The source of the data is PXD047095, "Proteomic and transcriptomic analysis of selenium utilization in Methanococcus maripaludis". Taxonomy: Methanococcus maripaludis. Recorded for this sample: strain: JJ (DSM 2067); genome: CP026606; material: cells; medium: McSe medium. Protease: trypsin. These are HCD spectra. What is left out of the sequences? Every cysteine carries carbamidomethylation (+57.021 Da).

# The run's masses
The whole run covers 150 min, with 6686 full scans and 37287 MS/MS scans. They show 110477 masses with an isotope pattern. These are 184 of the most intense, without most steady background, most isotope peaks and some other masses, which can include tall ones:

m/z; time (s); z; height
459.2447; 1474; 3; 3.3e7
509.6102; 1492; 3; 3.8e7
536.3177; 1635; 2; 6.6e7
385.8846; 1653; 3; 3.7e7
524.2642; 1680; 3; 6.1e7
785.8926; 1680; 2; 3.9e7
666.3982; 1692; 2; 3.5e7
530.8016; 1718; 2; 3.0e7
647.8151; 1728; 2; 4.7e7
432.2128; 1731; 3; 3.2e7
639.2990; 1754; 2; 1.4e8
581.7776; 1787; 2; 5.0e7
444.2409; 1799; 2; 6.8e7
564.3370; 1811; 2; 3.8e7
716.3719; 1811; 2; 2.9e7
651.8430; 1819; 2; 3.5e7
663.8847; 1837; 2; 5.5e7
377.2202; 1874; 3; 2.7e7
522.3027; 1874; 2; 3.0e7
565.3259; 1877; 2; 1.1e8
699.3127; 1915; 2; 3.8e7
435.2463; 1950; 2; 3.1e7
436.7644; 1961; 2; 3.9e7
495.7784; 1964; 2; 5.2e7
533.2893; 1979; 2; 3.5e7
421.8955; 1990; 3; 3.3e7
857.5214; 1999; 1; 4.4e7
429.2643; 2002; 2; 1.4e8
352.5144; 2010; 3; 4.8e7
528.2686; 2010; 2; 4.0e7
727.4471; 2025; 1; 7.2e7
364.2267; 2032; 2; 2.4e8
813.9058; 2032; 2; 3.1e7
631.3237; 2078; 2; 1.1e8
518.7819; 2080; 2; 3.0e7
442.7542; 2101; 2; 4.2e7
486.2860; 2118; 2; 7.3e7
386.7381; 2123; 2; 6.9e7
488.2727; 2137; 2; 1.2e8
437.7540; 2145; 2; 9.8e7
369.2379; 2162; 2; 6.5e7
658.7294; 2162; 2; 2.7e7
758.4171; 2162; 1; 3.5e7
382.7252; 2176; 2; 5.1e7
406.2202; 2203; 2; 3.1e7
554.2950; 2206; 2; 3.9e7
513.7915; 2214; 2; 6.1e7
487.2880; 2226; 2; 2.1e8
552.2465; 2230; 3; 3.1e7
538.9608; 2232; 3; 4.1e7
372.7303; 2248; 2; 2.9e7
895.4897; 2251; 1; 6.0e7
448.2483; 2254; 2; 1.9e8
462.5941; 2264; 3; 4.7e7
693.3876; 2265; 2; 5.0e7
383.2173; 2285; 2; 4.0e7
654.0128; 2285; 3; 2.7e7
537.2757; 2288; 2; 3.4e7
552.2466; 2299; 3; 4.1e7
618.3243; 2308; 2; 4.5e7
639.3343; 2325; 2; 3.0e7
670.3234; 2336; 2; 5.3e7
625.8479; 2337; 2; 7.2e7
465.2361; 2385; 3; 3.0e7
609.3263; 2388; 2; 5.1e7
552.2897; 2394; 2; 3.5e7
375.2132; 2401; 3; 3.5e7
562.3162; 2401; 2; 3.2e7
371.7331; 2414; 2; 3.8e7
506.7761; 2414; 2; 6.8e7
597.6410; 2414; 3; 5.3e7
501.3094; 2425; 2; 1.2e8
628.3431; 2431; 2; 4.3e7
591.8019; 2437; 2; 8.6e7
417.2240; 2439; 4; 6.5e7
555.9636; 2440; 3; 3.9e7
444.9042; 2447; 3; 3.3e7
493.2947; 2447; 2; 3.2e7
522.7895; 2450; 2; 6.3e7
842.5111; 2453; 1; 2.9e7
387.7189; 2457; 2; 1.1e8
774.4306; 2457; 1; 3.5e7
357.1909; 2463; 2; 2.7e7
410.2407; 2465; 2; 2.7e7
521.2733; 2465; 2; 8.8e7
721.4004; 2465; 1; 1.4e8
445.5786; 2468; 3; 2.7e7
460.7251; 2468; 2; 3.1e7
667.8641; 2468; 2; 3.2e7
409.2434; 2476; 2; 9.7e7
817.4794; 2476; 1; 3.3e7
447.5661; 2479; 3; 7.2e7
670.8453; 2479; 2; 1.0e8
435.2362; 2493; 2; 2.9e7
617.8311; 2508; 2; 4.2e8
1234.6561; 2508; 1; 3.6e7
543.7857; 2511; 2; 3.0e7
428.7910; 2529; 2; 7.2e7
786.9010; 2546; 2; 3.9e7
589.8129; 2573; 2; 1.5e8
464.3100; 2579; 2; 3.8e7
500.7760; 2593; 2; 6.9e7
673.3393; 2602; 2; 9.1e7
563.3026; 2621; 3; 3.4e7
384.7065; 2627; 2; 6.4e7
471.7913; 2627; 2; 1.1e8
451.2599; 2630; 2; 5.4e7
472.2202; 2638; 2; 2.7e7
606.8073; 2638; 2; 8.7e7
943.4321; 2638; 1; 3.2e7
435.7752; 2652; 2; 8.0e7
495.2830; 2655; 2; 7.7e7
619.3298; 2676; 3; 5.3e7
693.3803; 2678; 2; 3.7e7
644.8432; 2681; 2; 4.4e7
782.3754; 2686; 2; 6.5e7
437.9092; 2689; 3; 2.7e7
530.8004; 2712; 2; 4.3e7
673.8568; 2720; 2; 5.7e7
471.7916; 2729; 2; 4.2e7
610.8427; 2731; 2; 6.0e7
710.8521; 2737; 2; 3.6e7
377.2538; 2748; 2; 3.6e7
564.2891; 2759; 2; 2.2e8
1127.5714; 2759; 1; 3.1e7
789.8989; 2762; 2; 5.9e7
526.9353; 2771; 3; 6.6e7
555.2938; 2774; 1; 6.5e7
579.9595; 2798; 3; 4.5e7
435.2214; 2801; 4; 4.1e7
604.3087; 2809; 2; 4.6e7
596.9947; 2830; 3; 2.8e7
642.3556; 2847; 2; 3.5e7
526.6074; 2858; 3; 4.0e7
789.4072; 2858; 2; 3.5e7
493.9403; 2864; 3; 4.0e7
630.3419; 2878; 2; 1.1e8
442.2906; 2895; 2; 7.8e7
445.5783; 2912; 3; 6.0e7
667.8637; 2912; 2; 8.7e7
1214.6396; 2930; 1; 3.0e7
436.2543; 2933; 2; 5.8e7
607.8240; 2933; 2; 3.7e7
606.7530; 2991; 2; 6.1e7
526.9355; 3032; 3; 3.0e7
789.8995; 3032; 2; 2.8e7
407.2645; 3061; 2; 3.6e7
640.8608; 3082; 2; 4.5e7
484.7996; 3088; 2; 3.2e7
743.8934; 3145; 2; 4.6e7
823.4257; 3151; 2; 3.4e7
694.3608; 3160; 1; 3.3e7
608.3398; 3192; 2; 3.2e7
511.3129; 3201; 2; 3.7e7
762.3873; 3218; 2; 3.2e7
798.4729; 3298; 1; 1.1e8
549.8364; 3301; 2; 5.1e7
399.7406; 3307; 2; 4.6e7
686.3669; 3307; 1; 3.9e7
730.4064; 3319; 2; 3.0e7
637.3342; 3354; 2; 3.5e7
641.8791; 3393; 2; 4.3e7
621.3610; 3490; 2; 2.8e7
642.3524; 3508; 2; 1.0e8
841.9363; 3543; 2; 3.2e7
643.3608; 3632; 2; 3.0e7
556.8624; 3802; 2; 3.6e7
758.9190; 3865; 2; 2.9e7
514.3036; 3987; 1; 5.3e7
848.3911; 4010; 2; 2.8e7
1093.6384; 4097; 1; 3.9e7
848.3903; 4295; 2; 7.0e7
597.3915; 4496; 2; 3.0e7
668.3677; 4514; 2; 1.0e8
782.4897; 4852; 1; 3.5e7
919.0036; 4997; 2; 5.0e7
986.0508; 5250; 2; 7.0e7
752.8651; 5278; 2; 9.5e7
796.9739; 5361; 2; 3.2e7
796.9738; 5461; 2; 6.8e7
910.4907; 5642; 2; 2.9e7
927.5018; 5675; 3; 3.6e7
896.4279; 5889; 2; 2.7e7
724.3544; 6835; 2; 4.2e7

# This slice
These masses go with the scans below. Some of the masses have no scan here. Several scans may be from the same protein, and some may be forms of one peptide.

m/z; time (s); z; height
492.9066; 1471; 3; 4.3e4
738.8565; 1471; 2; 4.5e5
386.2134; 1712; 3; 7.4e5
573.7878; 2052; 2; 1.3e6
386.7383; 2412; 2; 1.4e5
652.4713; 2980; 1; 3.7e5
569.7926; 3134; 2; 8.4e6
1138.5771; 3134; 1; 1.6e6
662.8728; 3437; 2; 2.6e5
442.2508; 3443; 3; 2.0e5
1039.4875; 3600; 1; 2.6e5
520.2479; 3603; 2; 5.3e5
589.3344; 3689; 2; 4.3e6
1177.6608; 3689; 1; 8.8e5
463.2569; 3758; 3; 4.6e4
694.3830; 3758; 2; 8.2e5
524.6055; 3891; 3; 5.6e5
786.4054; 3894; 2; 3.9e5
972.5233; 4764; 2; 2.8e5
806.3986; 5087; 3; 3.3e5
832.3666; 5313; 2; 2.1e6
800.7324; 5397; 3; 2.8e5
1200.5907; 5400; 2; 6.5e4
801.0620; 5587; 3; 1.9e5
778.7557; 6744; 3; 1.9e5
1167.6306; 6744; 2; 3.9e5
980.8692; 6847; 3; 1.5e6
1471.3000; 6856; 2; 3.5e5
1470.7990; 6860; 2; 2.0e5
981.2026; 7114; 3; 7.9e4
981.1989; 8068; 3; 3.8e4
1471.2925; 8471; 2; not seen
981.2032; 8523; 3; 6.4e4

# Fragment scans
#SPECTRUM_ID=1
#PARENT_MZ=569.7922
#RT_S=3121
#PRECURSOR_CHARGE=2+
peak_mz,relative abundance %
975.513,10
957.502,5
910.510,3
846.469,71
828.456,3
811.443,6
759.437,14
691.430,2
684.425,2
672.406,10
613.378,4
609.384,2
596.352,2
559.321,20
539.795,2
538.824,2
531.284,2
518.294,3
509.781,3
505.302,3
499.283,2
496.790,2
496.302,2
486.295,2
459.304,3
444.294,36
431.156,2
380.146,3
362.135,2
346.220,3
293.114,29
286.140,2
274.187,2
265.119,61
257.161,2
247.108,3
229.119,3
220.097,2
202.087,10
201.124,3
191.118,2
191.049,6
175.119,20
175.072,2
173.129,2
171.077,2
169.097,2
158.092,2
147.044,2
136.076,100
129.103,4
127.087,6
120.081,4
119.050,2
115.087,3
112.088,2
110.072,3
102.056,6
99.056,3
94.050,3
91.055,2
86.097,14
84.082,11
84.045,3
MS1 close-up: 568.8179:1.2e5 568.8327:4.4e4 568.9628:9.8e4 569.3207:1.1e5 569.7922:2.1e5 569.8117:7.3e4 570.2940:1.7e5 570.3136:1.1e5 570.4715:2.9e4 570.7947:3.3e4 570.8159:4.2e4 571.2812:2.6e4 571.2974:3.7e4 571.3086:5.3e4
Match: YESSIDGLVR (0.99)
Protein: 5-formaminoimidazole-4-carboxamide-1-(beta)-D-ribofuranosyl 5'-monophosphate synthetase (purP, Q6LXH8)
Peak identities:
mz,ion
136.076,imm Y
846.469,y8
265.119,a2
444.294,y4
293.114,b2
175.119,y1
559.321,y5
86.097,imm L/I
759.437,y7
975.513,y9
672.406,y6
102.056,imm E
957.502,y9-18
84.045,imm E-18
828.456,y8-18
201.124,int SI
229.119,int ID
380.146,b3
257.161,y2-17
362.135,b3-18
175.072,int SS
286.140,int IDG
112.088,imm R-17
274.187,y2
158.092,y1-17
173.129,int SI-28

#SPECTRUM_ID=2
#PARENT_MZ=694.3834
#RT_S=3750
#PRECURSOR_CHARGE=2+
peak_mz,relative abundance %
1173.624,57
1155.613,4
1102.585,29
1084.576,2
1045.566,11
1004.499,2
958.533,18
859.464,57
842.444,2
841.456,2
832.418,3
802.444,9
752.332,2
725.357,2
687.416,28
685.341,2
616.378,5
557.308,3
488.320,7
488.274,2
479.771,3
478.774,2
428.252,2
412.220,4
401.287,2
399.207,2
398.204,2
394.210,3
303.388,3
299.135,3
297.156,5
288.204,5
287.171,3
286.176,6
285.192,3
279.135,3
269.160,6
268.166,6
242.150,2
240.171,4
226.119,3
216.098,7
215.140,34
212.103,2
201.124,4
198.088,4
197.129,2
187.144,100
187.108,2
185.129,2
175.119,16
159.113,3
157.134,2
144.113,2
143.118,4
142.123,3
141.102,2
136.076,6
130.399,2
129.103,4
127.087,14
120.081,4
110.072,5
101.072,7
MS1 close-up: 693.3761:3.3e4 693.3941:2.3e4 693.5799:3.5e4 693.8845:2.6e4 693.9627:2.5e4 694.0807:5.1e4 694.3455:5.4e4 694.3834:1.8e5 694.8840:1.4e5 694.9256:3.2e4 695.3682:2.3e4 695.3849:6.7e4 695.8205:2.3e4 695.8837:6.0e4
Match: TIAGSVGDAQSLIR (0.99)
Protein: Proteasome subunit beta (psmB, Q6LZD4)
Peak identities:
mz,ion
187.144,a2
1173.624,y12
859.464,y8
215.140,b2
1102.585,y11
687.416,y6
958.533,y9
175.119,y1
1045.566,y10
802.444,y7
101.072,imm Q
216.098,int QS
488.320,y4
286.176,b3
268.166,b3-18
616.378,y5
288.204,y2
412.220,b5-18
201.124,int SL
1155.613,y12-18
198.088,int QS-18
159.113,int SV-28
479.771,y9^2
401.287,y3
187.108,int SV
197.129,b2-18
185.129,int IA
1084.576,y11-18
841.456,y8-18
242.150,int IAG
157.134,int IA-28
842.444,y8-17

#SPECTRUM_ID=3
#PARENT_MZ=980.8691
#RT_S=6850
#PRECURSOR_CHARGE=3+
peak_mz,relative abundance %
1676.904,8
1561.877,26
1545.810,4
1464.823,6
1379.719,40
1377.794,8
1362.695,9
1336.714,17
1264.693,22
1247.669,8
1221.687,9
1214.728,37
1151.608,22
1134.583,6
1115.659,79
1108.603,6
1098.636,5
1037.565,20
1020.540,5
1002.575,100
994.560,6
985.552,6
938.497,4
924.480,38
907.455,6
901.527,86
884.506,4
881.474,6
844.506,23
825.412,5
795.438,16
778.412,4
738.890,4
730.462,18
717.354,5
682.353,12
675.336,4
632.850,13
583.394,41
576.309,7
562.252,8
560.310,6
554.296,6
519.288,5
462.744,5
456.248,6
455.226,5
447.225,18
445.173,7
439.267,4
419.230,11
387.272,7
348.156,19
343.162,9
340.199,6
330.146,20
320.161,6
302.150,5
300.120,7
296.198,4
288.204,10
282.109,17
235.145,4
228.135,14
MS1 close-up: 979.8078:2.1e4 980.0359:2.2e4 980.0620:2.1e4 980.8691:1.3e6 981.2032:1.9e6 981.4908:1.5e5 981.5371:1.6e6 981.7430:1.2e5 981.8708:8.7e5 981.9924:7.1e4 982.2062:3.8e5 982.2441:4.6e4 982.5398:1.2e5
Match: [Carbamyl]-VPAKDQLELNIDPSYVITGNFPVVIR (0.65)
Protein: a variant or close relative of 5-formaminoimidazole-4-carboxamide-1-(beta)-D-ribofuranosyl 5'-monophosphate synthetase (purP, Q6LXH8), if the peptide is right
Peak identities:
mz,ion
1002.575,y9
901.527,y8
1115.659,y10
583.394,y5
1379.719,b12
924.480,b8
1214.728,y11
1561.877,y14
844.506,y7
1264.693,b11
1151.608,b10
330.146,int PSY-18
1037.565,b9
348.156,int PSY
447.225,int PSYV
730.462,y6
282.109,int DPS-18
795.438,b7
228.135,int LN
632.850,b11^2
682.353,b6
288.204,y2
343.162,int NID
1362.695,b12-17
1377.794,y12
1676.904,y15
1247.669,b11-17
387.272,y3
300.120,int DPS
576.309,b10^2
456.248,int LNID
1134.583,b10-17
985.552,y9-17
907.455,b8-17
1464.823,y13
560.310,int PSYVI
554.296,b5
1098.636,y10-17
519.288,b9^2
1020.540,b18^2
462.744,b8^2
296.198,int PVV
778.412,b7-17
738.890,b13^2
439.267,b4
884.506,y8-17

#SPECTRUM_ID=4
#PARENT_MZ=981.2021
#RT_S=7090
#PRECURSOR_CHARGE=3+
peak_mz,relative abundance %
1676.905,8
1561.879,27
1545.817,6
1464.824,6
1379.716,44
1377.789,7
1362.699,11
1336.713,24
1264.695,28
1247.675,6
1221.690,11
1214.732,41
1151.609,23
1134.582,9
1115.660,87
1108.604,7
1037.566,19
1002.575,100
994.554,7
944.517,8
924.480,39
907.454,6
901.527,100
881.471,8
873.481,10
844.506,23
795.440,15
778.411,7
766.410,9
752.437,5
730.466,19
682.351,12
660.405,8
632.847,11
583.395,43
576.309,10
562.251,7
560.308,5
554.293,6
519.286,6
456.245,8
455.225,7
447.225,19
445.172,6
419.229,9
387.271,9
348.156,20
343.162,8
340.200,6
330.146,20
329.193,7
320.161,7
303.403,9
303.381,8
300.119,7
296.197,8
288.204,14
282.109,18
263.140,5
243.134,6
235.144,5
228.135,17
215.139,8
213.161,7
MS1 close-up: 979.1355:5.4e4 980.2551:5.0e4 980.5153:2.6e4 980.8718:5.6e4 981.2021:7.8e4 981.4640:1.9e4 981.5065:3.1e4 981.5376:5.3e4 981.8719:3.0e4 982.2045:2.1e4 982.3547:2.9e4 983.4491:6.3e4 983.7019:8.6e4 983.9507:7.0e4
Match: VPAK[Carbamyl]DQLELDIDPSYVITGNFPVVIR (0.50); else [Carbamyl]-VPAKDQLELDIDPSYVITGNFPVVIR (0.40)
The doubt is over which residue is modified.
Protein: 5-formaminoimidazole-4-carboxamide-1-(beta)-D-ribofuranosyl 5'-monophosphate synthetase (purP, Q6LXH8)
Peak identities for the leading candidate:
mz,ion
1002.575,y9
901.527,y8
1115.660,y10
583.395,y5
1214.732,y11
924.480,b8
1561.879,y14
844.506,y7
330.146,int PSY-18
348.156,int PSY
1037.566,b9
447.225,int PSYV
730.466,y6
282.109,int DPS-18
795.440,b7
288.204,y2
682.351,b6
1362.699,b12-18
1134.582,b10-18
387.271,y3
296.197,int PVV
1676.905,y15
215.139,int IT
300.119,int DPS
778.411,b7-17
213.161,int VI
455.225,int PAK[Carbamyl]D
1377.789,y12
554.293,b5
243.134,int LE
907.454,b8-17
1464.824,y13
519.286,b9^2
1247.675,b11-18
340.200,int PAK[Carbamyl]
560.308,int PSYVI
235.144,int YV-28
263.140,int YV

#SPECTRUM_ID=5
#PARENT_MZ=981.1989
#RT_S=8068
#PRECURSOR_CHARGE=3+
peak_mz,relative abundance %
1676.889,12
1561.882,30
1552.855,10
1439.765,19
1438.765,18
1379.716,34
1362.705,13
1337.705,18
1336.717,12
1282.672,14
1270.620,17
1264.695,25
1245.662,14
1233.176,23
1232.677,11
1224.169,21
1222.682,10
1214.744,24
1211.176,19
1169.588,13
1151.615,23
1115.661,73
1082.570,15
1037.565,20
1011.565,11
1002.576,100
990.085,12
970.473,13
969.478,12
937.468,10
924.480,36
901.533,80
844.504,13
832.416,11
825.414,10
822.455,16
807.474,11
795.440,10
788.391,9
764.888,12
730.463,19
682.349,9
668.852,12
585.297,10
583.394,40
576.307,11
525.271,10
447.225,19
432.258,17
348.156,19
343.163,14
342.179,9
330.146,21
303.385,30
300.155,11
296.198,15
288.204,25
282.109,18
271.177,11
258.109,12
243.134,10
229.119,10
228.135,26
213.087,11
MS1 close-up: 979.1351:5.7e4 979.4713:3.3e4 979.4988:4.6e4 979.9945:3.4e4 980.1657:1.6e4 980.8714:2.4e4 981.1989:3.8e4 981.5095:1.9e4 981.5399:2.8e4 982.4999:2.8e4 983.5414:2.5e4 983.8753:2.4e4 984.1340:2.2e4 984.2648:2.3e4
Match: VPAK[Carbamyl]DQLELDIDPSYVITGNFPVVIR (0.80); else [Carbamyl]-VPAKDQLELDIDPSYVITGNFPVVIR (0.05)
The doubt is over which residue is modified.
Protein: 5-formaminoimidazole-4-carboxamide-1-(beta)-D-ribofuranosyl 5'-monophosphate synthetase (purP, Q6LXH8)
Peak identities for the leading candidate:
mz,ion
1002.576,y9
901.533,y8
1115.661,y10
583.394,y5
924.480,b8
1561.882,y14
288.204,y2
1214.744,y11
330.146,int PSY-18
1037.565,b9
447.225,int PSYV
348.156,int PSY
730.463,y6
1337.705,y23^2
296.198,int PVV
1362.705,b12-18
844.504,y7
1676.889,y15
213.087,int DP
271.177,y2-17
243.134,int LE
229.119,int LD
795.440,b7
682.349,b6

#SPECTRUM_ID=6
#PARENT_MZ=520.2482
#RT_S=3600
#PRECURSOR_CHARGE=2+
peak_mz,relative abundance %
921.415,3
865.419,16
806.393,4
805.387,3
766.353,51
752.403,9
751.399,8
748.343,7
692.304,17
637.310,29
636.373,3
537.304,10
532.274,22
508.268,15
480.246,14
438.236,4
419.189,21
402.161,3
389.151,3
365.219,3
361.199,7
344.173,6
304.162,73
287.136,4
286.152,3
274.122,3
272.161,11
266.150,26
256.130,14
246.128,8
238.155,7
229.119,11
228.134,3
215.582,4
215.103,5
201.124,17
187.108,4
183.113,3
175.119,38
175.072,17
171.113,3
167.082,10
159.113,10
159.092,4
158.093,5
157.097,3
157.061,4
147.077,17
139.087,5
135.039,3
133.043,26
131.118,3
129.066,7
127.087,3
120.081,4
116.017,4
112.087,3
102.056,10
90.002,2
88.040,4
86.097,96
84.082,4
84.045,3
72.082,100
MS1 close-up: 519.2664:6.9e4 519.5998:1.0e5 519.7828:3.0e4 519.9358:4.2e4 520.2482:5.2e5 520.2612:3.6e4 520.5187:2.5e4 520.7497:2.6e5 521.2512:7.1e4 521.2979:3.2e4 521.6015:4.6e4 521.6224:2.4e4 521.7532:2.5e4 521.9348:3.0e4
Match: SSVEEFWR (0.99)
Protein: 5-formaminoimidazole-4-carboxamide-1-(beta)-D-ribofuranosyl 5'-monophosphate synthetase (purP, Q6LXH8)
Peak identities:
mz,ion
72.082,imm V
766.353,y5
175.119,y1
637.310,y4
175.072,b2
147.077,a2
865.419,y6
508.268,y3
256.130,b3-18
102.056,imm E
748.343,y5-18
361.199,y2
344.173,y2-17
158.093,y1-17
159.092,imm W
120.081,imm F
157.061,b2-18
84.045,imm E-18
112.087,imm R-17

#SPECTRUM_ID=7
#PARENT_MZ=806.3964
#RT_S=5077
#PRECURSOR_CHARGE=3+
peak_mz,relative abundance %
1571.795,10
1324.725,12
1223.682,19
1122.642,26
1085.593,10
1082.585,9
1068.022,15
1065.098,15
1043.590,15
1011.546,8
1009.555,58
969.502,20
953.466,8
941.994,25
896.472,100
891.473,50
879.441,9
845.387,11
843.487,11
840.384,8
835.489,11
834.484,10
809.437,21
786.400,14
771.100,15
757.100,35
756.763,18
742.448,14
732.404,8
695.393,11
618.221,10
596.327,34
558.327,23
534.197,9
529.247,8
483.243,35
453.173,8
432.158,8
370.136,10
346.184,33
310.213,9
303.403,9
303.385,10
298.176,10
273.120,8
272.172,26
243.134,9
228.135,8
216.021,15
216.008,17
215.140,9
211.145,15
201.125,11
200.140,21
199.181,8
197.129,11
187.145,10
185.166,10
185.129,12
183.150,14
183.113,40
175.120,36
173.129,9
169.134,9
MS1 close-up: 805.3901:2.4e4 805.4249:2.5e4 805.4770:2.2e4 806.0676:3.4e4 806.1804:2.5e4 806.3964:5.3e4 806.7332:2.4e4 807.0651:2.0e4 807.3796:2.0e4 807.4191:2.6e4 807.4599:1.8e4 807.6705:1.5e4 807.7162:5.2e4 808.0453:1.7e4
Match: TGNNM[Oxidation]TPLSCTTLISNVLHGNR isolated at M+1 (0.98)
Protein: Proteasome subunit beta (psmB, Q6LZD4)
Peak identities:
mz,ion
896.472,y8
1009.555,y9
891.473,y16^2
183.113,int LS-18
175.120,y1
483.243,y4
596.327,y5
346.184,y3
1122.642,y10
941.994,y17^2
809.437,y7
1223.682,y11
211.145,int PL
786.400,y14^2
183.150,int PL-28
1324.725,y12
695.393,y6
201.125,int LS
197.129,int TL-18
845.387,b8
618.221,b6-17
187.145,int TL-28
370.136,b4-17
298.176,int PLS
1571.795,y14
879.441,y8-17
215.140,int TL
534.197,b5
173.129,int LS-28
273.120,b3

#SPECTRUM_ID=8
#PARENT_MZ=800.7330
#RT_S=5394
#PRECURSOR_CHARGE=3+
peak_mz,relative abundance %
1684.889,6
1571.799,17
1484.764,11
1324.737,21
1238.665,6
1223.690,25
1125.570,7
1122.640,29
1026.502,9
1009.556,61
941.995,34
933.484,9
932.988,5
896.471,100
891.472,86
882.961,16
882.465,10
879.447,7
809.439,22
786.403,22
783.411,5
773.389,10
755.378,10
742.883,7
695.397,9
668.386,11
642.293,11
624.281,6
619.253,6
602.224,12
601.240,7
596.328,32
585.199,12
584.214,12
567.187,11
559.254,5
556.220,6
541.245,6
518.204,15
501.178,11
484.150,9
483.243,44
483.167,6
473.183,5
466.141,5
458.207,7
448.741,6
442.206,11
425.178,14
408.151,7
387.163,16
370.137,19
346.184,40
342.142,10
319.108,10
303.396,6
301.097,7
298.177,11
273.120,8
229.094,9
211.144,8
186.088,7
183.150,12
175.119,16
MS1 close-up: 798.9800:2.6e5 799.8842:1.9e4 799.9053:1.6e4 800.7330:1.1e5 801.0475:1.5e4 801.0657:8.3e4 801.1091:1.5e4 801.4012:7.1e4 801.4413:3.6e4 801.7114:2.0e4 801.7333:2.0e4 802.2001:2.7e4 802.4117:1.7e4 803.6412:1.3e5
Match: TGNNMTPLSCTTLISNVLHGNR (0.99)
Protein: Proteasome subunit beta (psmB, Q6LZD4)
Peak identities:
mz,ion
896.471,y8
891.472,y16^2
1009.556,y9
483.243,y4
346.184,y3
941.995,y17^2
596.328,y5
1122.640,y10
1223.690,y11
786.403,y14^2
809.439,y7
1324.737,y12
370.137,b4-17
1571.799,y14
175.119,y1
882.961,y16-17^2
387.163,b4
518.204,b5
602.224,b6-17
183.150,int PL-28
501.178,b5-17
1484.764,y13
298.177,int PLS
882.465,y16-18^2
695.397,y6
933.484,y17-17^2
229.094,int NN
273.120,b3
211.144,int PL
601.240,b6-18
879.447,y8-17
742.883,y13^2
458.207,int PLSC
619.253,b6
448.741,y8^2
1684.889,y15
559.254,int PLSCT
932.988,y17-18^2

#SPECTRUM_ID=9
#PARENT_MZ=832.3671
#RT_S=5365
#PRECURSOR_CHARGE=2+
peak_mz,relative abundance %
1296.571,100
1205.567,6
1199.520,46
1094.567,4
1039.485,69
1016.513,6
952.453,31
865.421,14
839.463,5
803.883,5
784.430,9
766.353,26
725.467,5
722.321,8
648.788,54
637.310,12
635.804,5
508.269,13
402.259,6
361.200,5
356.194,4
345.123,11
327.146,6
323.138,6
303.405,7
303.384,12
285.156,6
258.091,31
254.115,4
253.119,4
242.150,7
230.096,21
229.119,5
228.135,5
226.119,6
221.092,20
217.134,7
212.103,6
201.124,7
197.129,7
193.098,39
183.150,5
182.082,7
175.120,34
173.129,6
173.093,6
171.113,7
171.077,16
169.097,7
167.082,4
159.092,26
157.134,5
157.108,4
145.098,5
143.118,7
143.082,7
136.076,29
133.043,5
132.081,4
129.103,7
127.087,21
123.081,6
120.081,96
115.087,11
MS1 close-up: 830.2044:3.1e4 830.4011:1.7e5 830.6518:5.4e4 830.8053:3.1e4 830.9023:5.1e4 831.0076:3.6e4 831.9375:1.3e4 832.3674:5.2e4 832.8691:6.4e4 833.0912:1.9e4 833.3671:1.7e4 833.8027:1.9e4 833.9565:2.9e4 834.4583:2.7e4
Against scan 6, the neutral mass is about 624.24 Da heavier. Shared peaks include scan 6's y1, y2, y3, y4, y5 and y6.
Match: GYFPCSSVEEFWR (0.99)
Protein: 5-formaminoimidazole-4-carboxamide-1-(beta)-D-ribofuranosyl 5'-monophosphate synthetase (purP, Q6LXH8)
Peak identities:
mz,ion
1296.571,y10
120.081,imm F
1039.485,y8
648.788,y10^2
1199.520,y9
193.098,a2
175.120,y1
258.091,int PC
952.453,y7
136.076,imm Y
766.353,y5
159.092,imm W
230.096,int PC-28
221.092,b2
865.421,y6
508.269,y3
637.310,y4
345.123,int PCS
722.321,y11^2
201.124,int VE-28
133.043,imm C(cam)
229.119,int VE
361.200,y2
157.108,y1-18

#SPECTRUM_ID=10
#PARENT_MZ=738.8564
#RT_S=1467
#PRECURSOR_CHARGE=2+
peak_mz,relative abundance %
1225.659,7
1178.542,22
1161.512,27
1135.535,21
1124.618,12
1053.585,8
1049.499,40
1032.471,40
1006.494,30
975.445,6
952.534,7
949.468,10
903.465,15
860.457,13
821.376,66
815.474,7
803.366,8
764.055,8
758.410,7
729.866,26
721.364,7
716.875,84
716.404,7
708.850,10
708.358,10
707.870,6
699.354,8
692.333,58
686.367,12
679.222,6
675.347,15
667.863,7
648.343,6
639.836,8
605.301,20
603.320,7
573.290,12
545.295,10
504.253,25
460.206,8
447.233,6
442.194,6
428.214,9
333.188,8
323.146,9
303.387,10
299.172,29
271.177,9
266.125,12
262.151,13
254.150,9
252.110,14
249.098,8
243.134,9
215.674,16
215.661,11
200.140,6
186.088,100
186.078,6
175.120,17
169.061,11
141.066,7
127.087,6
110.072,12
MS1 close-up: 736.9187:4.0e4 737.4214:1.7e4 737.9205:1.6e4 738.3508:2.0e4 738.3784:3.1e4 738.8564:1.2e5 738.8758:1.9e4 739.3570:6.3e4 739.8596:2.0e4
Match: ANIEGK[Carbamyl]ESTGNASR (0.90)
Protein: Protease TldD (MMJJ_13130, A0A2L1CBE8)
Peak identities:
mz,ion
186.088,b2
821.376,y8
692.333,y7
1049.499,y10
1032.471,y10-17
299.172,b3
1161.512,y11-17
504.253,y5
1178.542,y11
605.301,y6
175.120,y1
262.151,y2
169.061,b2-17
271.177,a3
428.214,b4
243.134,int IE
333.188,y3
803.366,y8-18
975.445,y9-17
447.233,y4

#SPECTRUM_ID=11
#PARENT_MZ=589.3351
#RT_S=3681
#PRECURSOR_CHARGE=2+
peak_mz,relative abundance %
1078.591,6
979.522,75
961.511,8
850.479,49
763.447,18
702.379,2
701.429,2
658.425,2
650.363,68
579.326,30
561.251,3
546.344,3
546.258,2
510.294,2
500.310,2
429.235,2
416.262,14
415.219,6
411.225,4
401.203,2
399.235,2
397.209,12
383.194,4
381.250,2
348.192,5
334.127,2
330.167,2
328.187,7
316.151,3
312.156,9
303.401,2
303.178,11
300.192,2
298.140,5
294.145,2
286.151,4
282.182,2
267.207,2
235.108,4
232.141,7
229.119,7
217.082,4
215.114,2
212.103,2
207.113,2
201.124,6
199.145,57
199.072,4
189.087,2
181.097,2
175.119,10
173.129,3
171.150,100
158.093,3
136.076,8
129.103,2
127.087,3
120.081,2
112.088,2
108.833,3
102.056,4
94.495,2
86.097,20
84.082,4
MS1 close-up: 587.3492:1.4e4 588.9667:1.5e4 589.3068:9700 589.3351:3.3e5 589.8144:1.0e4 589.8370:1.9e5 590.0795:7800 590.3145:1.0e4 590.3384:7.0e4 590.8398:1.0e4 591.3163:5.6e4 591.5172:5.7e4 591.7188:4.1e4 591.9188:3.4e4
Match: VVESIAYLAGR (0.99)
Protein: Conjugal transfer protein (HNP85_001475, A0A2L1CAT1)
Peak identities:
mz,ion
171.150,a2
979.522,y9
650.363,y6
199.145,b2
850.479,y8
579.326,y5
86.097,imm L/I
763.447,y7
416.262,y4
397.209,b4-18
303.178,y3
175.119,y1
312.156,int ESI-18
961.511,y9-18
136.076,imm Y
232.141,y2
328.187,b3
229.119,int VE
201.124,int SI
1078.591,y10
415.219,b4
298.140,int VES-18
348.192,int IAY
199.072,int ES-18
235.108,int AY
286.151,y3-17
102.056,imm E
217.082,int ES
316.151,int VES
158.093,y1-17
173.129,int SI-28
330.167,int ESI
207.113,int AY-28
399.235,y4-17
510.294,b5-18
401.203,int ESIA
215.114,y2-17
300.192,a3
112.088,imm R-17
429.235,int VESI
189.087,int ES-28

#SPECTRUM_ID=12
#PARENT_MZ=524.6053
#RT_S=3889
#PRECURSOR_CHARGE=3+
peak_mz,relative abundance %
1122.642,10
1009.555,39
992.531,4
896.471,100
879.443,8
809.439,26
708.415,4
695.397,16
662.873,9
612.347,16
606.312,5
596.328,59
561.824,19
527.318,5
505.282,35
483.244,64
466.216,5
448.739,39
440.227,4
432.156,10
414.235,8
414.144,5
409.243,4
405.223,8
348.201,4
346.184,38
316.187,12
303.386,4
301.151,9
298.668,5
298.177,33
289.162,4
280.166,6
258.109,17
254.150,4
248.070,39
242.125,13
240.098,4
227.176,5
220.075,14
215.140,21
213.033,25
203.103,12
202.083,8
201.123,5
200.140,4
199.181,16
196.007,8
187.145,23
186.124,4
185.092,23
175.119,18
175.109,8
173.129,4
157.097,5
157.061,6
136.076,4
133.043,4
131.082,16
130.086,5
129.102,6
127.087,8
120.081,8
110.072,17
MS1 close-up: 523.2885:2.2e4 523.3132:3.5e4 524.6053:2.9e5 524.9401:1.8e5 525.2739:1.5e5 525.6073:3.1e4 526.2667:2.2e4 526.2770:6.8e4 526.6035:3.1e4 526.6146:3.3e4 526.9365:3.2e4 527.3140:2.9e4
Relative to scan 8, the neutral mass is about 828.38 Da lighter. Recurring here: scan 8's y4, y5, y6, y7, y8, y8^2, y9 and y10.
Match: SCTTLISNVLHGNR (0.99)
Protein: Proteasome subunit beta (psmB, Q6LZD4)
Peak identities:
mz,ion
896.471,y8
483.244,y4
596.328,y5
248.070,b2
448.739,y8^2
1009.555,y9
346.184,y3
505.282,y9^2
298.177,int TTL-18
809.439,y7
185.092,int TT-18
187.145,int TL-28
215.140,int TL
561.824,y10^2
175.119,y1
110.072,imm H
612.347,y11^2
199.181,int LI-28
695.397,y6
220.075,a2
242.125,y4^2
316.187,int TTL
203.103,int TT
432.156,b4-18
1122.642,y10
301.151,int SNV
662.873,y12^2
175.109,int TT-28
202.083,int SN
879.443,y8-17
414.235,int ISNV
405.223,y7^2
227.176,int LI
298.668,y5^2
201.123,int IS
466.216,y4-17
440.227,y8-17^2
348.201,y6^2
133.043,imm C(cam)
173.129,int IS-28
289.162,y2
992.531,y9-17

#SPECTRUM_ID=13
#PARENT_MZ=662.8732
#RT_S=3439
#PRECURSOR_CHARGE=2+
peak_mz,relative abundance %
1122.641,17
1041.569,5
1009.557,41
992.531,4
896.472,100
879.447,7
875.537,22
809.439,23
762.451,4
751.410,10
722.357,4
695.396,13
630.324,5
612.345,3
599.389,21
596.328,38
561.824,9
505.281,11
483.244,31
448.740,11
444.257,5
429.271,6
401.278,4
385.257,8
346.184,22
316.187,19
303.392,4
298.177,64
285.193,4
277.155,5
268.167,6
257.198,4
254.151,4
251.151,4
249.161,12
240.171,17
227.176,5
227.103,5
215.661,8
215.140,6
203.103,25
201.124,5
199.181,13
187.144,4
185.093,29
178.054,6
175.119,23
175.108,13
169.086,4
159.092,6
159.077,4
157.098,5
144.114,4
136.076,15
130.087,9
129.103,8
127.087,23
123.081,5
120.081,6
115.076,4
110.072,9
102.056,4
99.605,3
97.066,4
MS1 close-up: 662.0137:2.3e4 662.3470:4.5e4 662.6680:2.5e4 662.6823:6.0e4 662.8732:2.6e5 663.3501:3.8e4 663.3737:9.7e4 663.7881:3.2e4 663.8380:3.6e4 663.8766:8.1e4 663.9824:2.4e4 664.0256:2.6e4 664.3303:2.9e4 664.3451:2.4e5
Against scan 12, the neutral mass is about 247.06 Da lighter. The peaks in common include scan 12's y7, y8, y8^2, y9, y9^2, y10, y10^2 and y11^2.
Match: TTLISNVLHGNR (0.99)
Protein: Proteasome subunit beta (psmB, Q6LZD4)
Peak identities:
mz,ion
896.472,y8
298.177,b3-18
1009.557,y9
596.328,y5
483.244,y4
185.093,b2-18
203.103,b2
809.439,y7
175.119,y1
346.184,y3
316.187,b3
1122.641,y10
175.108,a2
695.396,y6
199.181,int LI-28
505.281,y9^2
448.740,y8^2
110.072,imm H
561.824,y10^2
879.447,y8-17
429.271,b4
215.140,int TL
201.124,int IS
227.176,int LI
401.278,a4
251.151,int LH
992.531,y9-17
187.144,int TL-28
612.345,y11^2

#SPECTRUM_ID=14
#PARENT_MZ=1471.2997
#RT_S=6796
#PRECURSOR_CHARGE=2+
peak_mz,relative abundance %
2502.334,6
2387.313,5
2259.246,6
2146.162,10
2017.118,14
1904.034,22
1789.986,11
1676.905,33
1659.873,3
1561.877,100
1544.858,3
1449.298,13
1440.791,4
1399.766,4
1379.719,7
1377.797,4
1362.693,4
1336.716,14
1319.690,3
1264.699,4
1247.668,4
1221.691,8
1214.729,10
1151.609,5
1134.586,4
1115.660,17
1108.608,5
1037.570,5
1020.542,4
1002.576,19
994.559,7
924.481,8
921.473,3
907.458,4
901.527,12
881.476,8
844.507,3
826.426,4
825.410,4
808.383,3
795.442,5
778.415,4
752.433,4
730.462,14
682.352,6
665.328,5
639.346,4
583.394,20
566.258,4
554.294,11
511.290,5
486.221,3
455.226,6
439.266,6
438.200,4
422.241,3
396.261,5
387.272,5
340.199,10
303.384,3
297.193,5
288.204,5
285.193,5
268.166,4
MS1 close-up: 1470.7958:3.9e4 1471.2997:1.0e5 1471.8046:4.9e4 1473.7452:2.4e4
Match: VPAK[Carbamyl]DQLELDIDPSYVITGNFPVVIR (0.90)
Protein: 5-formaminoimidazole-4-carboxamide-1-(beta)-D-ribofuranosyl 5'-monophosphate synthetase (purP, Q6LXH8)
Peak identities:
mz,ion
1561.877,y14
1676.905,y15
583.394,y5
1002.576,y9
1115.660,y10
730.462,y6
901.527,y8
1789.986,y16
554.294,b5
340.199,int PAK[Carbamyl]
1214.729,y11
924.481,b8
682.352,b6
439.266,b4
455.226,int PAK[Carbamyl]D
387.272,y3
1037.570,b9
288.204,y2
795.442,b7
665.328,b6-17
1362.693,b12-18
1377.797,y12
1134.586,b10-18
778.415,b7-17
907.458,b8-17
268.166,b3
1020.542,b9-17
1247.668,b11-18
1544.858,y14-17
844.507,y7
422.241,b4-17
486.221,int DQLE
1659.873,y15-17

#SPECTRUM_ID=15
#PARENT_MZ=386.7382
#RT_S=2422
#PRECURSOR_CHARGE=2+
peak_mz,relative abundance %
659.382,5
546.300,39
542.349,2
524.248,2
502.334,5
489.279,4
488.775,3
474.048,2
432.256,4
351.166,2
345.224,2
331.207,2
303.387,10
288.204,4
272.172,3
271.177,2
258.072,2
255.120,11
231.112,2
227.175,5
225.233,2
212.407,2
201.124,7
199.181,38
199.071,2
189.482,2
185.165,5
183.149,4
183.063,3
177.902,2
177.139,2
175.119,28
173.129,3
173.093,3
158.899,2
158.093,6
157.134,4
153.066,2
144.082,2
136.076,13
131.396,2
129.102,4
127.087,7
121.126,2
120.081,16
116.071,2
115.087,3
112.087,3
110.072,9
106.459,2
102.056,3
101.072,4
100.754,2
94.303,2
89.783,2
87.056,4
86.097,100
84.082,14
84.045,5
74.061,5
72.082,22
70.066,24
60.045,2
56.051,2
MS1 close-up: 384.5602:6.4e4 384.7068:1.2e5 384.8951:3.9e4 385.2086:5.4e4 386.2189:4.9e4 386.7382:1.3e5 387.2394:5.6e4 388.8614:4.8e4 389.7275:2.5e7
Match: LLGGSGLR (0.99)
Protein: 5-formaminoimidazole-4-carboxamide-1-(beta)-D-ribofuranosyl 5'-monophosphate synthetase (purP, Q6LXH8)
Peak identities:
mz,ion
86.097,imm L/I
546.300,y6
199.181,a2
175.119,y1
158.093,y1-17
227.175,b2
659.382,y7
432.256,y4
288.204,y2
489.279,y5
112.087,imm R-17
345.224,y3
60.045,imm S
271.177,y2-17

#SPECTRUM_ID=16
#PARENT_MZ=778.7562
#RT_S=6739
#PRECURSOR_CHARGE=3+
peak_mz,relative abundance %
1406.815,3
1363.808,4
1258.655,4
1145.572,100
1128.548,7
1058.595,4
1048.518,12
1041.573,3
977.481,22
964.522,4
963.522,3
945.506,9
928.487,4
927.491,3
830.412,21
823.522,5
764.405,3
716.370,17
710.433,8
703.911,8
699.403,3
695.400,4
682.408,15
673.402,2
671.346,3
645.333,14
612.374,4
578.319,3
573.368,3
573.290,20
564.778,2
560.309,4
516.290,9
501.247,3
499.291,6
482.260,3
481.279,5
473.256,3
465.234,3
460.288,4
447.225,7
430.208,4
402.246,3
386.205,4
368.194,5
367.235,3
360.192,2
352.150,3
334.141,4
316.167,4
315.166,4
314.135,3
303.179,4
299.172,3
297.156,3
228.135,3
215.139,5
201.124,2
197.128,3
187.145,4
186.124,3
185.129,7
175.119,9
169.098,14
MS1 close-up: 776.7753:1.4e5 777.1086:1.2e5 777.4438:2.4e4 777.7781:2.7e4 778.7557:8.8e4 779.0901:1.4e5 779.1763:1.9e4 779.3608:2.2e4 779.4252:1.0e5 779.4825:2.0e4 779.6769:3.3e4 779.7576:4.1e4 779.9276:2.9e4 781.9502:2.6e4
Match: ALNSLLSYTLIPAFNAENVQR (0.99)
Protein: Protease TldD (MMJJ_13130, A0A2L1CBE8)
Peak identities:
mz,ion
1145.572,y10
977.481,y8
830.412,y7
573.290,y10^2
716.370,y6
169.098,int PA
645.333,y5
1048.518,y9
945.506,b9-18
516.290,y4
175.119,y1
1128.548,y10-17
185.129,b2
499.291,b5
215.139,int TL
368.194,b4-18
481.279,b5-18
612.374,b6
316.167,int PAF
303.179,y2
334.141,int SYT-18
430.208,int PAFN
1258.655,y11
386.205,b4
1058.595,b10-18
964.522,b9 iso1
187.145,int TL-28
315.166,int LNS
299.172,b3
963.522,b9
501.247,int PAFNA
699.403,b7
402.246,y3
197.128,int TL-18
352.150,int SYT
228.135,int LN
465.234,int LSYT
297.156,int LNS-18
482.260,b5-17
564.778,y10-17^2
201.124,int SL

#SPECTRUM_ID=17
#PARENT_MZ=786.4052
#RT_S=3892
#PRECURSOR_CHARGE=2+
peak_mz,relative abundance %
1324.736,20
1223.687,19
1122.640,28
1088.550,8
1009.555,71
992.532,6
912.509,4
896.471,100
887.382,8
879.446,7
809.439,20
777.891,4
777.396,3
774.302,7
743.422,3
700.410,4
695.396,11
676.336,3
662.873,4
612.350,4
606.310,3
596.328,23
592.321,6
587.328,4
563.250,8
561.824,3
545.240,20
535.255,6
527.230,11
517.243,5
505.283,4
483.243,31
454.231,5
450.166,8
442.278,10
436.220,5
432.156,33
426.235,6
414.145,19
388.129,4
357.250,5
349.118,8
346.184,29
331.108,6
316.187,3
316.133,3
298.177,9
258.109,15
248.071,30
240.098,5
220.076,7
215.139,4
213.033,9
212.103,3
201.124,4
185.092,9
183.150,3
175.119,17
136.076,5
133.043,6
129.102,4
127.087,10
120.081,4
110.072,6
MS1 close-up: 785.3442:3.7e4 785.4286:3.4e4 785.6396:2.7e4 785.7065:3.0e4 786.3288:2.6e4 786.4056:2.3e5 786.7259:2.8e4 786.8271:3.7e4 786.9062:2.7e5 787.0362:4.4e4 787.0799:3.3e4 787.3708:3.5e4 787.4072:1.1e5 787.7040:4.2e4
The same neutral mass as scan 12, at another charge and at about the same time. Recurring here: that scan's y7, y8, y9, y9^2, y10, y10^2, y11^2 and y12^2.
Match: SCTTLISNVLHGNR (0.99)
Protein: Proteasome subunit beta (psmB, Q6LZD4)
Peak identities:
mz,ion
896.471,y8
1009.555,y9
432.156,b4-18
483.243,y4
248.071,b2
346.184,y3
1122.640,y10
596.328,y5
545.240,b5-18
1324.736,y12
809.439,y7
1223.687,y11
175.119,y1
695.396,y6
298.177,int TTL-18
450.166,b4
349.118,b3
563.250,b5
220.076,a2
879.446,y8-17
992.532,y9-17
133.043,imm C(cam)
331.108,b3-18
535.255,a5
110.072,imm H
201.124,int IS
612.350,y11^2
662.873,y12^2
777.891,parent-17^2
215.139,int TL
505.283,y9^2
676.336,b6
561.824,y10^2
777.396,parent-18^2
316.187,int TTL

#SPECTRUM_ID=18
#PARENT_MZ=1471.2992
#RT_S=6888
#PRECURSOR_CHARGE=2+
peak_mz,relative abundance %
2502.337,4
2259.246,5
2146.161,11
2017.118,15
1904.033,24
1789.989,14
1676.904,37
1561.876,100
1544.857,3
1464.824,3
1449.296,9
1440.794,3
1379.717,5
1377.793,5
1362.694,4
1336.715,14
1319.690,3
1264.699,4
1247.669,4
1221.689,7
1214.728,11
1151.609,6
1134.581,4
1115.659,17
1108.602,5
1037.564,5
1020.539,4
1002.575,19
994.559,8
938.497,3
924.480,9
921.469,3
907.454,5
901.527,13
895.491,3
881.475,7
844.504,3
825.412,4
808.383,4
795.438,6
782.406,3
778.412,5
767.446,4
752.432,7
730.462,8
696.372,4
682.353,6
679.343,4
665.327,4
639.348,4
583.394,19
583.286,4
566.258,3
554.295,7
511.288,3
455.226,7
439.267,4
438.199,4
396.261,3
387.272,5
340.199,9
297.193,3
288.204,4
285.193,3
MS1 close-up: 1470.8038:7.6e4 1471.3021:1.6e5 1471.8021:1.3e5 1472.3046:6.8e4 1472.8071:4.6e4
Same precursor as scan 14, but 2 min later. The peaks in common include that scan's y8, y9, y10, y11, y12, y14, y15 and y16.
Match: VPAK[Carbamyl]DQLELDIDPSYVITGNFPVVIR (0.85)
Protein: 5-formaminoimidazole-4-carboxamide-1-(beta)-D-ribofuranosyl 5'-monophosphate synthetase (purP, Q6LXH8)
Peak identities:
mz,ion
1561.876,y14
1676.904,y15
583.394,y5
1002.575,y9
1115.659,y10
1789.989,y16
901.527,y8
1214.728,y11
924.480,b8
340.199,int PAK[Carbamyl]
730.462,y6
554.295,b5
455.226,int PAK[Carbamyl]D
795.438,b7
682.353,b6
907.454,b8-17
1037.564,b9
1377.793,y12
387.272,y3
778.412,b7-17
439.267,b4
665.327,b6-17
288.204,y2
696.372,int PAK[Carbamyl]DQL
1134.581,b10-18
767.446,a7
1020.539,b9-17
1362.694,b12-18
583.286,int PAK[Carbamyl]DQ
1247.669,b11-18
844.504,y7
895.491,y16^2
1464.824,y13
1544.857,y14-17

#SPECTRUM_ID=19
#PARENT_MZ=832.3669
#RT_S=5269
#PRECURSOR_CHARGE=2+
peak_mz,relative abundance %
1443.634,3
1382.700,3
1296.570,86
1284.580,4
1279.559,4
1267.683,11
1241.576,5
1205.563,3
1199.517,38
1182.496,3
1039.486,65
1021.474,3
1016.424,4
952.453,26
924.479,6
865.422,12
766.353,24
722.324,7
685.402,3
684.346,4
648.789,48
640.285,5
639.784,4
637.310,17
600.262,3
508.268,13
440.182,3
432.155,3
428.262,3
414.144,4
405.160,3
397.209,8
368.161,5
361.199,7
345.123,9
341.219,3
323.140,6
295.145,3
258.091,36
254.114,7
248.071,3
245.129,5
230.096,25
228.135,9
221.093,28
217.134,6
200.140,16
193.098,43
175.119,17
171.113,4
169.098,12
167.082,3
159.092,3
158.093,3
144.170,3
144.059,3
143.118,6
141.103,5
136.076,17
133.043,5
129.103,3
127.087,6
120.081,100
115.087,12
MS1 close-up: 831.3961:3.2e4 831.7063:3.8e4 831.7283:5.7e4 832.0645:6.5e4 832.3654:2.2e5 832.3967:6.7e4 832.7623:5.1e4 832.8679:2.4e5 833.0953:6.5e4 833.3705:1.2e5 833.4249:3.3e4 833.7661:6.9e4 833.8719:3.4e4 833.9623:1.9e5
Same precursor as scan 9, but 2 min earlier. Shared peaks include that scan's y5, y6, y7, y8, y9, y10, y10^2 and y11^2.
Match: GYFPCSSVEEFWR (0.99)
Protein: 5-formaminoimidazole-4-carboxamide-1-(beta)-D-ribofuranosyl 5'-monophosphate synthetase (purP, Q6LXH8)
Peak identities:
mz,ion
120.081,imm F
1296.570,y10
1039.486,y8
648.789,y10^2
193.098,a2
1199.517,y9
258.091,int PC
221.093,b2
952.453,y7
230.096,int PC-28
766.353,y5
175.119,y1
637.310,y4
136.076,imm Y
508.268,y3
865.422,y6
345.123,int PCS
722.324,y11^2
361.199,y2
217.134,int FP-28
245.129,int FP
368.161,b3
640.285,y10-18^2 iso1
133.043,imm C(cam)
639.784,y10-18^2
1182.496,y9-17
1021.474,y8-18
159.092,imm W
1443.634,y11
158.093,y1-17
432.155,int PCSS
248.071,int CS
405.160,int FPC
600.262,y9^2

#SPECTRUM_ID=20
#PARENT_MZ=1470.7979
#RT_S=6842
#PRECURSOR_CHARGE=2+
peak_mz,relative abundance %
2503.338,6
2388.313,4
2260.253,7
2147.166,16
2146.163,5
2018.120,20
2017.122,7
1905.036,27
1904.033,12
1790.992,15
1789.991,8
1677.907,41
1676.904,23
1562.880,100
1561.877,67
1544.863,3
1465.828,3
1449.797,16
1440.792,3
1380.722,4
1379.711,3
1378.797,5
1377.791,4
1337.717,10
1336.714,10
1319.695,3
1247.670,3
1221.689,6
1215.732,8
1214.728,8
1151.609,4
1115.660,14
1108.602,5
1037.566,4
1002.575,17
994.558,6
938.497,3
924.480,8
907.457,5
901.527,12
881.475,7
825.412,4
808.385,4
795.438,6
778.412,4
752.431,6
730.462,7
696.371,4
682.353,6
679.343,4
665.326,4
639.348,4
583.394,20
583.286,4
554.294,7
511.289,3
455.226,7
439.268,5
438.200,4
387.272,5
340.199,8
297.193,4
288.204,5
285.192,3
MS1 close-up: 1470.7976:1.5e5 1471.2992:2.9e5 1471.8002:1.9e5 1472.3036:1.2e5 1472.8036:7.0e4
Match: VPAK[Carbamyl]DQLELNIDPSYVITGNFPVVIR (0.80); else [Carbamyl]-VPAKDQLELNIDPSYVITGNFPVVIR (0.10)
The doubt is over which residue is modified.
Protein: a variant or close relative of 5-formaminoimidazole-4-carboxamide-1-(beta)-D-ribofuranosyl 5'-monophosphate synthetase (purP, Q6LXH8)
Peak identities for the leading candidate:
mz,ion
1562.880,y14 iso1
1561.877,y14
1677.907,y15 iso1
1905.036,y17 iso1
1676.904,y15
583.394,y5
1002.575,y9
1790.992,y16 iso1
1115.660,y10
1904.033,y17
901.527,y8
1215.732,y11 iso1
924.480,b8
1214.728,y11
1789.991,y16
340.199,int PAK[Carbamyl]
455.226,int PAK[Carbamyl]D
730.462,y6
554.294,b5
2017.122,y18
795.438,b7
682.353,b6
2146.163,y19
387.272,y3
907.457,b8-17
1378.797,y12 iso1
288.204,y2
439.268,b4
665.326,b6-17
1377.791,y12
1380.722,b12 iso1
1037.566,b9
778.412,b7-17
1151.609,b10
583.286,int PAK[Carbamyl]DQ
696.371,int PAK[Carbamyl]DQL
1379.711,b12
1544.863,y14-17
1247.670,b11-17

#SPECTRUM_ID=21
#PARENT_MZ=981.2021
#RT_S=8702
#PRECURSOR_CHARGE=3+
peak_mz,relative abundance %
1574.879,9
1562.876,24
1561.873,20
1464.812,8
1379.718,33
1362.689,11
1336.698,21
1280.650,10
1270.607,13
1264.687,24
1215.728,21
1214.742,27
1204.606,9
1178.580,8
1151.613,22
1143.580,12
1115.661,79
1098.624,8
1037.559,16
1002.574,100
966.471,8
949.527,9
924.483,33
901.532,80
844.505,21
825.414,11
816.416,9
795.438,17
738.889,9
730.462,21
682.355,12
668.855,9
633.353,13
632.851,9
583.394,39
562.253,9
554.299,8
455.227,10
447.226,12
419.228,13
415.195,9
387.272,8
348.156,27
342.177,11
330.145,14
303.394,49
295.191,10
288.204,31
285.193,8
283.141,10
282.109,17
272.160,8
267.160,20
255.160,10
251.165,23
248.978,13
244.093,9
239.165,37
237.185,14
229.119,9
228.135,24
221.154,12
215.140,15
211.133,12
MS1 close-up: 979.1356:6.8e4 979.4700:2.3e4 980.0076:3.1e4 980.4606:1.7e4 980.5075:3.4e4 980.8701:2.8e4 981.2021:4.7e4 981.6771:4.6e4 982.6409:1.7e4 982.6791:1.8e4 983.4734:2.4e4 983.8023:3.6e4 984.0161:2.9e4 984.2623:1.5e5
The same neutral mass as scan 14, in a different charge state, but 32 min later. Shared peaks include that scan's y3, y5, y6, y7, y8, y9, y10 and y14.
Match: VPAK[Carbamyl]DQLELDIDPSYVITGNFPVVIR (0.80); else [Carbamyl]-VPAKDQLELDIDPSYVITGNFPVVIR (0.10)
The doubt is over which residue is modified.
Protein: 5-formaminoimidazole-4-carboxamide-1-(beta)-D-ribofuranosyl 5'-monophosphate synthetase (purP, Q6LXH8)
Peak identities for the leading candidate:
mz,ion
1002.574,y9
901.532,y8
1115.661,y10
583.394,y5
924.483,b8
288.204,y2
348.156,int PSY
1562.876,y14 iso1
844.505,y7
730.462,y6
1561.873,y14
795.438,b7
1037.559,b9
215.140,int IT
330.145,int PSY-18
211.133,b4-18^2
682.355,b6
447.226,int PSYV
1362.689,b12-18
455.227,int PAK[Carbamyl]D
244.093,int DQ
229.119,int LD
415.195,int K[Carbamyl]DQ
1098.624,y10-17
1464.812,y13
272.160,int ITG
554.299,b5
387.272,y3

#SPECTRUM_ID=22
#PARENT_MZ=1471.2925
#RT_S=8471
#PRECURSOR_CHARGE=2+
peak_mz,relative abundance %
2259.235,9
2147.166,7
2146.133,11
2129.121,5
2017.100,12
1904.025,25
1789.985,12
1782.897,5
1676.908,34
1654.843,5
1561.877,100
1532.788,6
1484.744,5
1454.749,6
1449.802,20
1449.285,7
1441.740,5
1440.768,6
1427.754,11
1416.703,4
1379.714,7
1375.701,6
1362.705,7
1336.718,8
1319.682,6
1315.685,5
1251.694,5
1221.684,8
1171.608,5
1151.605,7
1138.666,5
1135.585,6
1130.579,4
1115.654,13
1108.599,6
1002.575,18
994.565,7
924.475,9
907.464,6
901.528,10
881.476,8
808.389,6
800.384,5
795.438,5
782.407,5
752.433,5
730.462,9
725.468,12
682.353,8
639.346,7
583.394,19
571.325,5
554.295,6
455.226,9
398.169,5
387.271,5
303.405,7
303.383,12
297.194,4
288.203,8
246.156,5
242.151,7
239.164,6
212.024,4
Same precursor as scan 18, but 26 min later. Shared peaks include scan 18's y5, y6, y8, y9, y10, y14, y15 and y16.
Match: VPAK[Carbamyl]DQLELDIDPSYVITGNFPVVIR (0.80); else [Carbamyl]-VPAKDQLELDIDPSYVITGNFPVVIR (0.10)
The doubt is over which residue is modified.
Protein: 5-formaminoimidazole-4-carboxamide-1-(beta)-D-ribofuranosyl 5'-monophosphate synthetase (purP, Q6LXH8)
Peak identities for the leading candidate:
mz,ion
1561.877,y14
1676.908,y15
583.394,y5
1002.575,y9
1115.654,y10
1789.985,y16
901.528,y8
924.475,b8
730.462,y6
455.226,int PAK[Carbamyl]D
682.353,b6
288.203,y2
2147.166,y19
242.151,int QL
1362.705,b12-18
554.295,b5
907.464,b8-17
2129.121,y19-18
795.438,b7
387.271,y3

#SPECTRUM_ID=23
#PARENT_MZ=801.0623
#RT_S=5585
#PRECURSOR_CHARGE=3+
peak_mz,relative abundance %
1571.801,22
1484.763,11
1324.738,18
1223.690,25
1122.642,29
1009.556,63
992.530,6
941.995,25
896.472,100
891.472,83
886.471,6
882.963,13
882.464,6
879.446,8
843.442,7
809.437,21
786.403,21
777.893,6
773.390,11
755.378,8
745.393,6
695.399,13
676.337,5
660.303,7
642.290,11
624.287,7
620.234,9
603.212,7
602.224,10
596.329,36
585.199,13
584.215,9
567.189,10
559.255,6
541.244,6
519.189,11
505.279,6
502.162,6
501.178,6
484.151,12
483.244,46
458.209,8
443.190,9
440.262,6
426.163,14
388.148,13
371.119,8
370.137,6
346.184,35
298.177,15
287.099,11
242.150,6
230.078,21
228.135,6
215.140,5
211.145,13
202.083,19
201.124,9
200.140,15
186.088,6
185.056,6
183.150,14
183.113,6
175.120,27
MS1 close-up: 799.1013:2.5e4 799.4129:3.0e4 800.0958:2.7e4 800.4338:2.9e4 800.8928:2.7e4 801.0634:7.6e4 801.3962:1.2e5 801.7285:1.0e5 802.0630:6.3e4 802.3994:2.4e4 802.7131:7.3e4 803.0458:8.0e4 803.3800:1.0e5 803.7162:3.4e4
Relative to scan 8, the neutral mass is about 0.99 Da heavier. Recurring here: scan 8's y10, y11, y12, y13, y14, y14^2, y16^2 and y17^2. Shifted by that mass: scan 8's b4 to 388.148, b5 to 519.189, b6 to 620.234.
Match: TGN[Deamidated]NMTPLSCTTLISNVLHGNR (0.60); else TGNN[Deamidated]MTPLSCTTLISNVLHGNR (0.35)
The doubt is over which residue is modified.
Protein: Proteasome subunit beta (psmB, Q6LZD4)
Peak identities for the leading candidate:
mz,ion
896.472,y8
891.472,y16^2
1009.556,y9
483.244,y4
596.329,y5
346.184,y3
1122.642,y10
175.120,y1
1223.690,y11
941.995,y17^2
1571.801,y14
230.078,int N[Deamidated]N
809.437,y7
786.403,y14^2
202.083,int SN
1324.738,y12
298.177,int PLS
183.150,int PL-28
882.963,y16-17^2
388.148,b4
695.399,y6
211.145,int PL
1484.763,y13
287.099,int GN[Deamidated]N
519.189,b5
602.224,b6-18
201.124,int LS
620.234,b6
371.119,b4-17
879.446,y8-17
458.209,int PLSC
603.212,b6-17
660.303,int PLSCTT
501.178,b5-18
183.113,int LS-18
505.279,y9^2
502.162,b5-17
559.255,int PLSCT
370.137,b4-18
882.464,y16-18^2
992.530,y9-17
777.893,y14-17^2
215.140,int TL

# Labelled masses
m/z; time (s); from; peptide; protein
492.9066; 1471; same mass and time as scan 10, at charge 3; ANIEGK[Carbamyl]ESTGNASR; Protease TldD (A0A2L1CBE8)
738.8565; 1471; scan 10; ANIEGK[Carbamyl]ESTGNASR; Protease TldD (A0A2L1CBE8)
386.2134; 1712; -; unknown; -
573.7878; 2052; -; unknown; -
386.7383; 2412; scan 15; LLGGSGLR; purP
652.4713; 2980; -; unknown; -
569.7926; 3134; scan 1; YESSIDGLVR; purP
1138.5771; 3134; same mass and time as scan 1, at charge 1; YESSIDGLVR; purP
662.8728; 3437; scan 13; TTLISNVLHGNR; psmB
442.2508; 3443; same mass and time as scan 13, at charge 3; TTLISNVLHGNR; psmB
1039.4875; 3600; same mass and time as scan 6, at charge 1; SSVEEFWR; purP
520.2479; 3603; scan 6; SSVEEFWR; purP
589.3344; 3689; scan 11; VVESIAYLAGR; Conjugal transfer protein (A0A2L1CAT1)
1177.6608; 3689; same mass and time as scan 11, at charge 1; VVESIAYLAGR; Conjugal transfer protein (A0A2L1CAT1)
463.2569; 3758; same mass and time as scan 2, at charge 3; TIAGSVGDAQSLIR; psmB
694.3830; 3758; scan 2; TIAGSVGDAQSLIR; psmB
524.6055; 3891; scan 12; SCTTLISNVLHGNR; psmB
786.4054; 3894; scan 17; SCTTLISNVLHGNR; psmB
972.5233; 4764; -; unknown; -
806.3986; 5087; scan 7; TGNNM[Oxidation]TPLSCTTLISNVLHGNR isolated at M+1; psmB
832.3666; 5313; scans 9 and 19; GYFPCSSVEEFWR; purP
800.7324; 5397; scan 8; TGNNMTPLSCTTLISNVLHGNR; psmB
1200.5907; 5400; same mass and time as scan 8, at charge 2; TGNNMTPLSCTTLISNVLHGNR; psmB
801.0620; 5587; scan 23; TGN[Deamidated]NMTPLSCTTLISNVLHGNR (site uncertain); psmB
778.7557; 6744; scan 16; ALNSLLSYTLIPAFNAENVQR; Protease TldD (A0A2L1CBE8)
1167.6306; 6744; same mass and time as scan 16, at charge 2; ALNSLLSYTLIPAFNAENVQR; Protease TldD (A0A2L1CBE8)
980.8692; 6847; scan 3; [Carbamyl]-VPAKDQLELNIDPSYVITGNFPVVIR (uncertain); a variant or close relative of purP, if the peptide is right
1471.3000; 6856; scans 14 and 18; VPAK[Carbamyl]DQLELDIDPSYVITGNFPVVIR; purP
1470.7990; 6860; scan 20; VPAK[Carbamyl]DQLELNIDPSYVITGNFPVVIR (site uncertain); a variant or close relative of purP
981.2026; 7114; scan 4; VPAK[Carbamyl]DQLELDIDPSYVITGNFPVVIR (site uncertain); purP
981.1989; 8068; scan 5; VPAK[Carbamyl]DQLELDIDPSYVITGNFPVVIR (site uncertain); purP
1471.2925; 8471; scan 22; VPAK[Carbamyl]DQLELDIDPSYVITGNFPVVIR (site uncertain); purP
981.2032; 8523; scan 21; VPAK[Carbamyl]DQLELDIDPSYVITGNFPVVIR (site uncertain); purP

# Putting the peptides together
- Scans 1, 4, 5, 6, 9, 14, 15, 18, 19, 20, 21 and 22: 6 peptides of 5-formaminoimidazole-4-carboxamide-1-(beta)-D-ribofuranosyl 5'-monophosphate synthetase (purP, Q6LXH8) or of its close relatives. Scan 3 may belong here too.
- Scans 2, 7, 8, 12, 13, 17 and 23: 4 peptides of Proteasome subunit beta (psmB, Q6LZD4). These scans cover residues 58-71 and 84-105 of its 219 residues.
- Scans 10 and 16: 2 peptides of Protease TldD (MMJJ_13130, A0A2L1CBE8). These scans cover residues 223-243 and 306-319 of its 424 residues.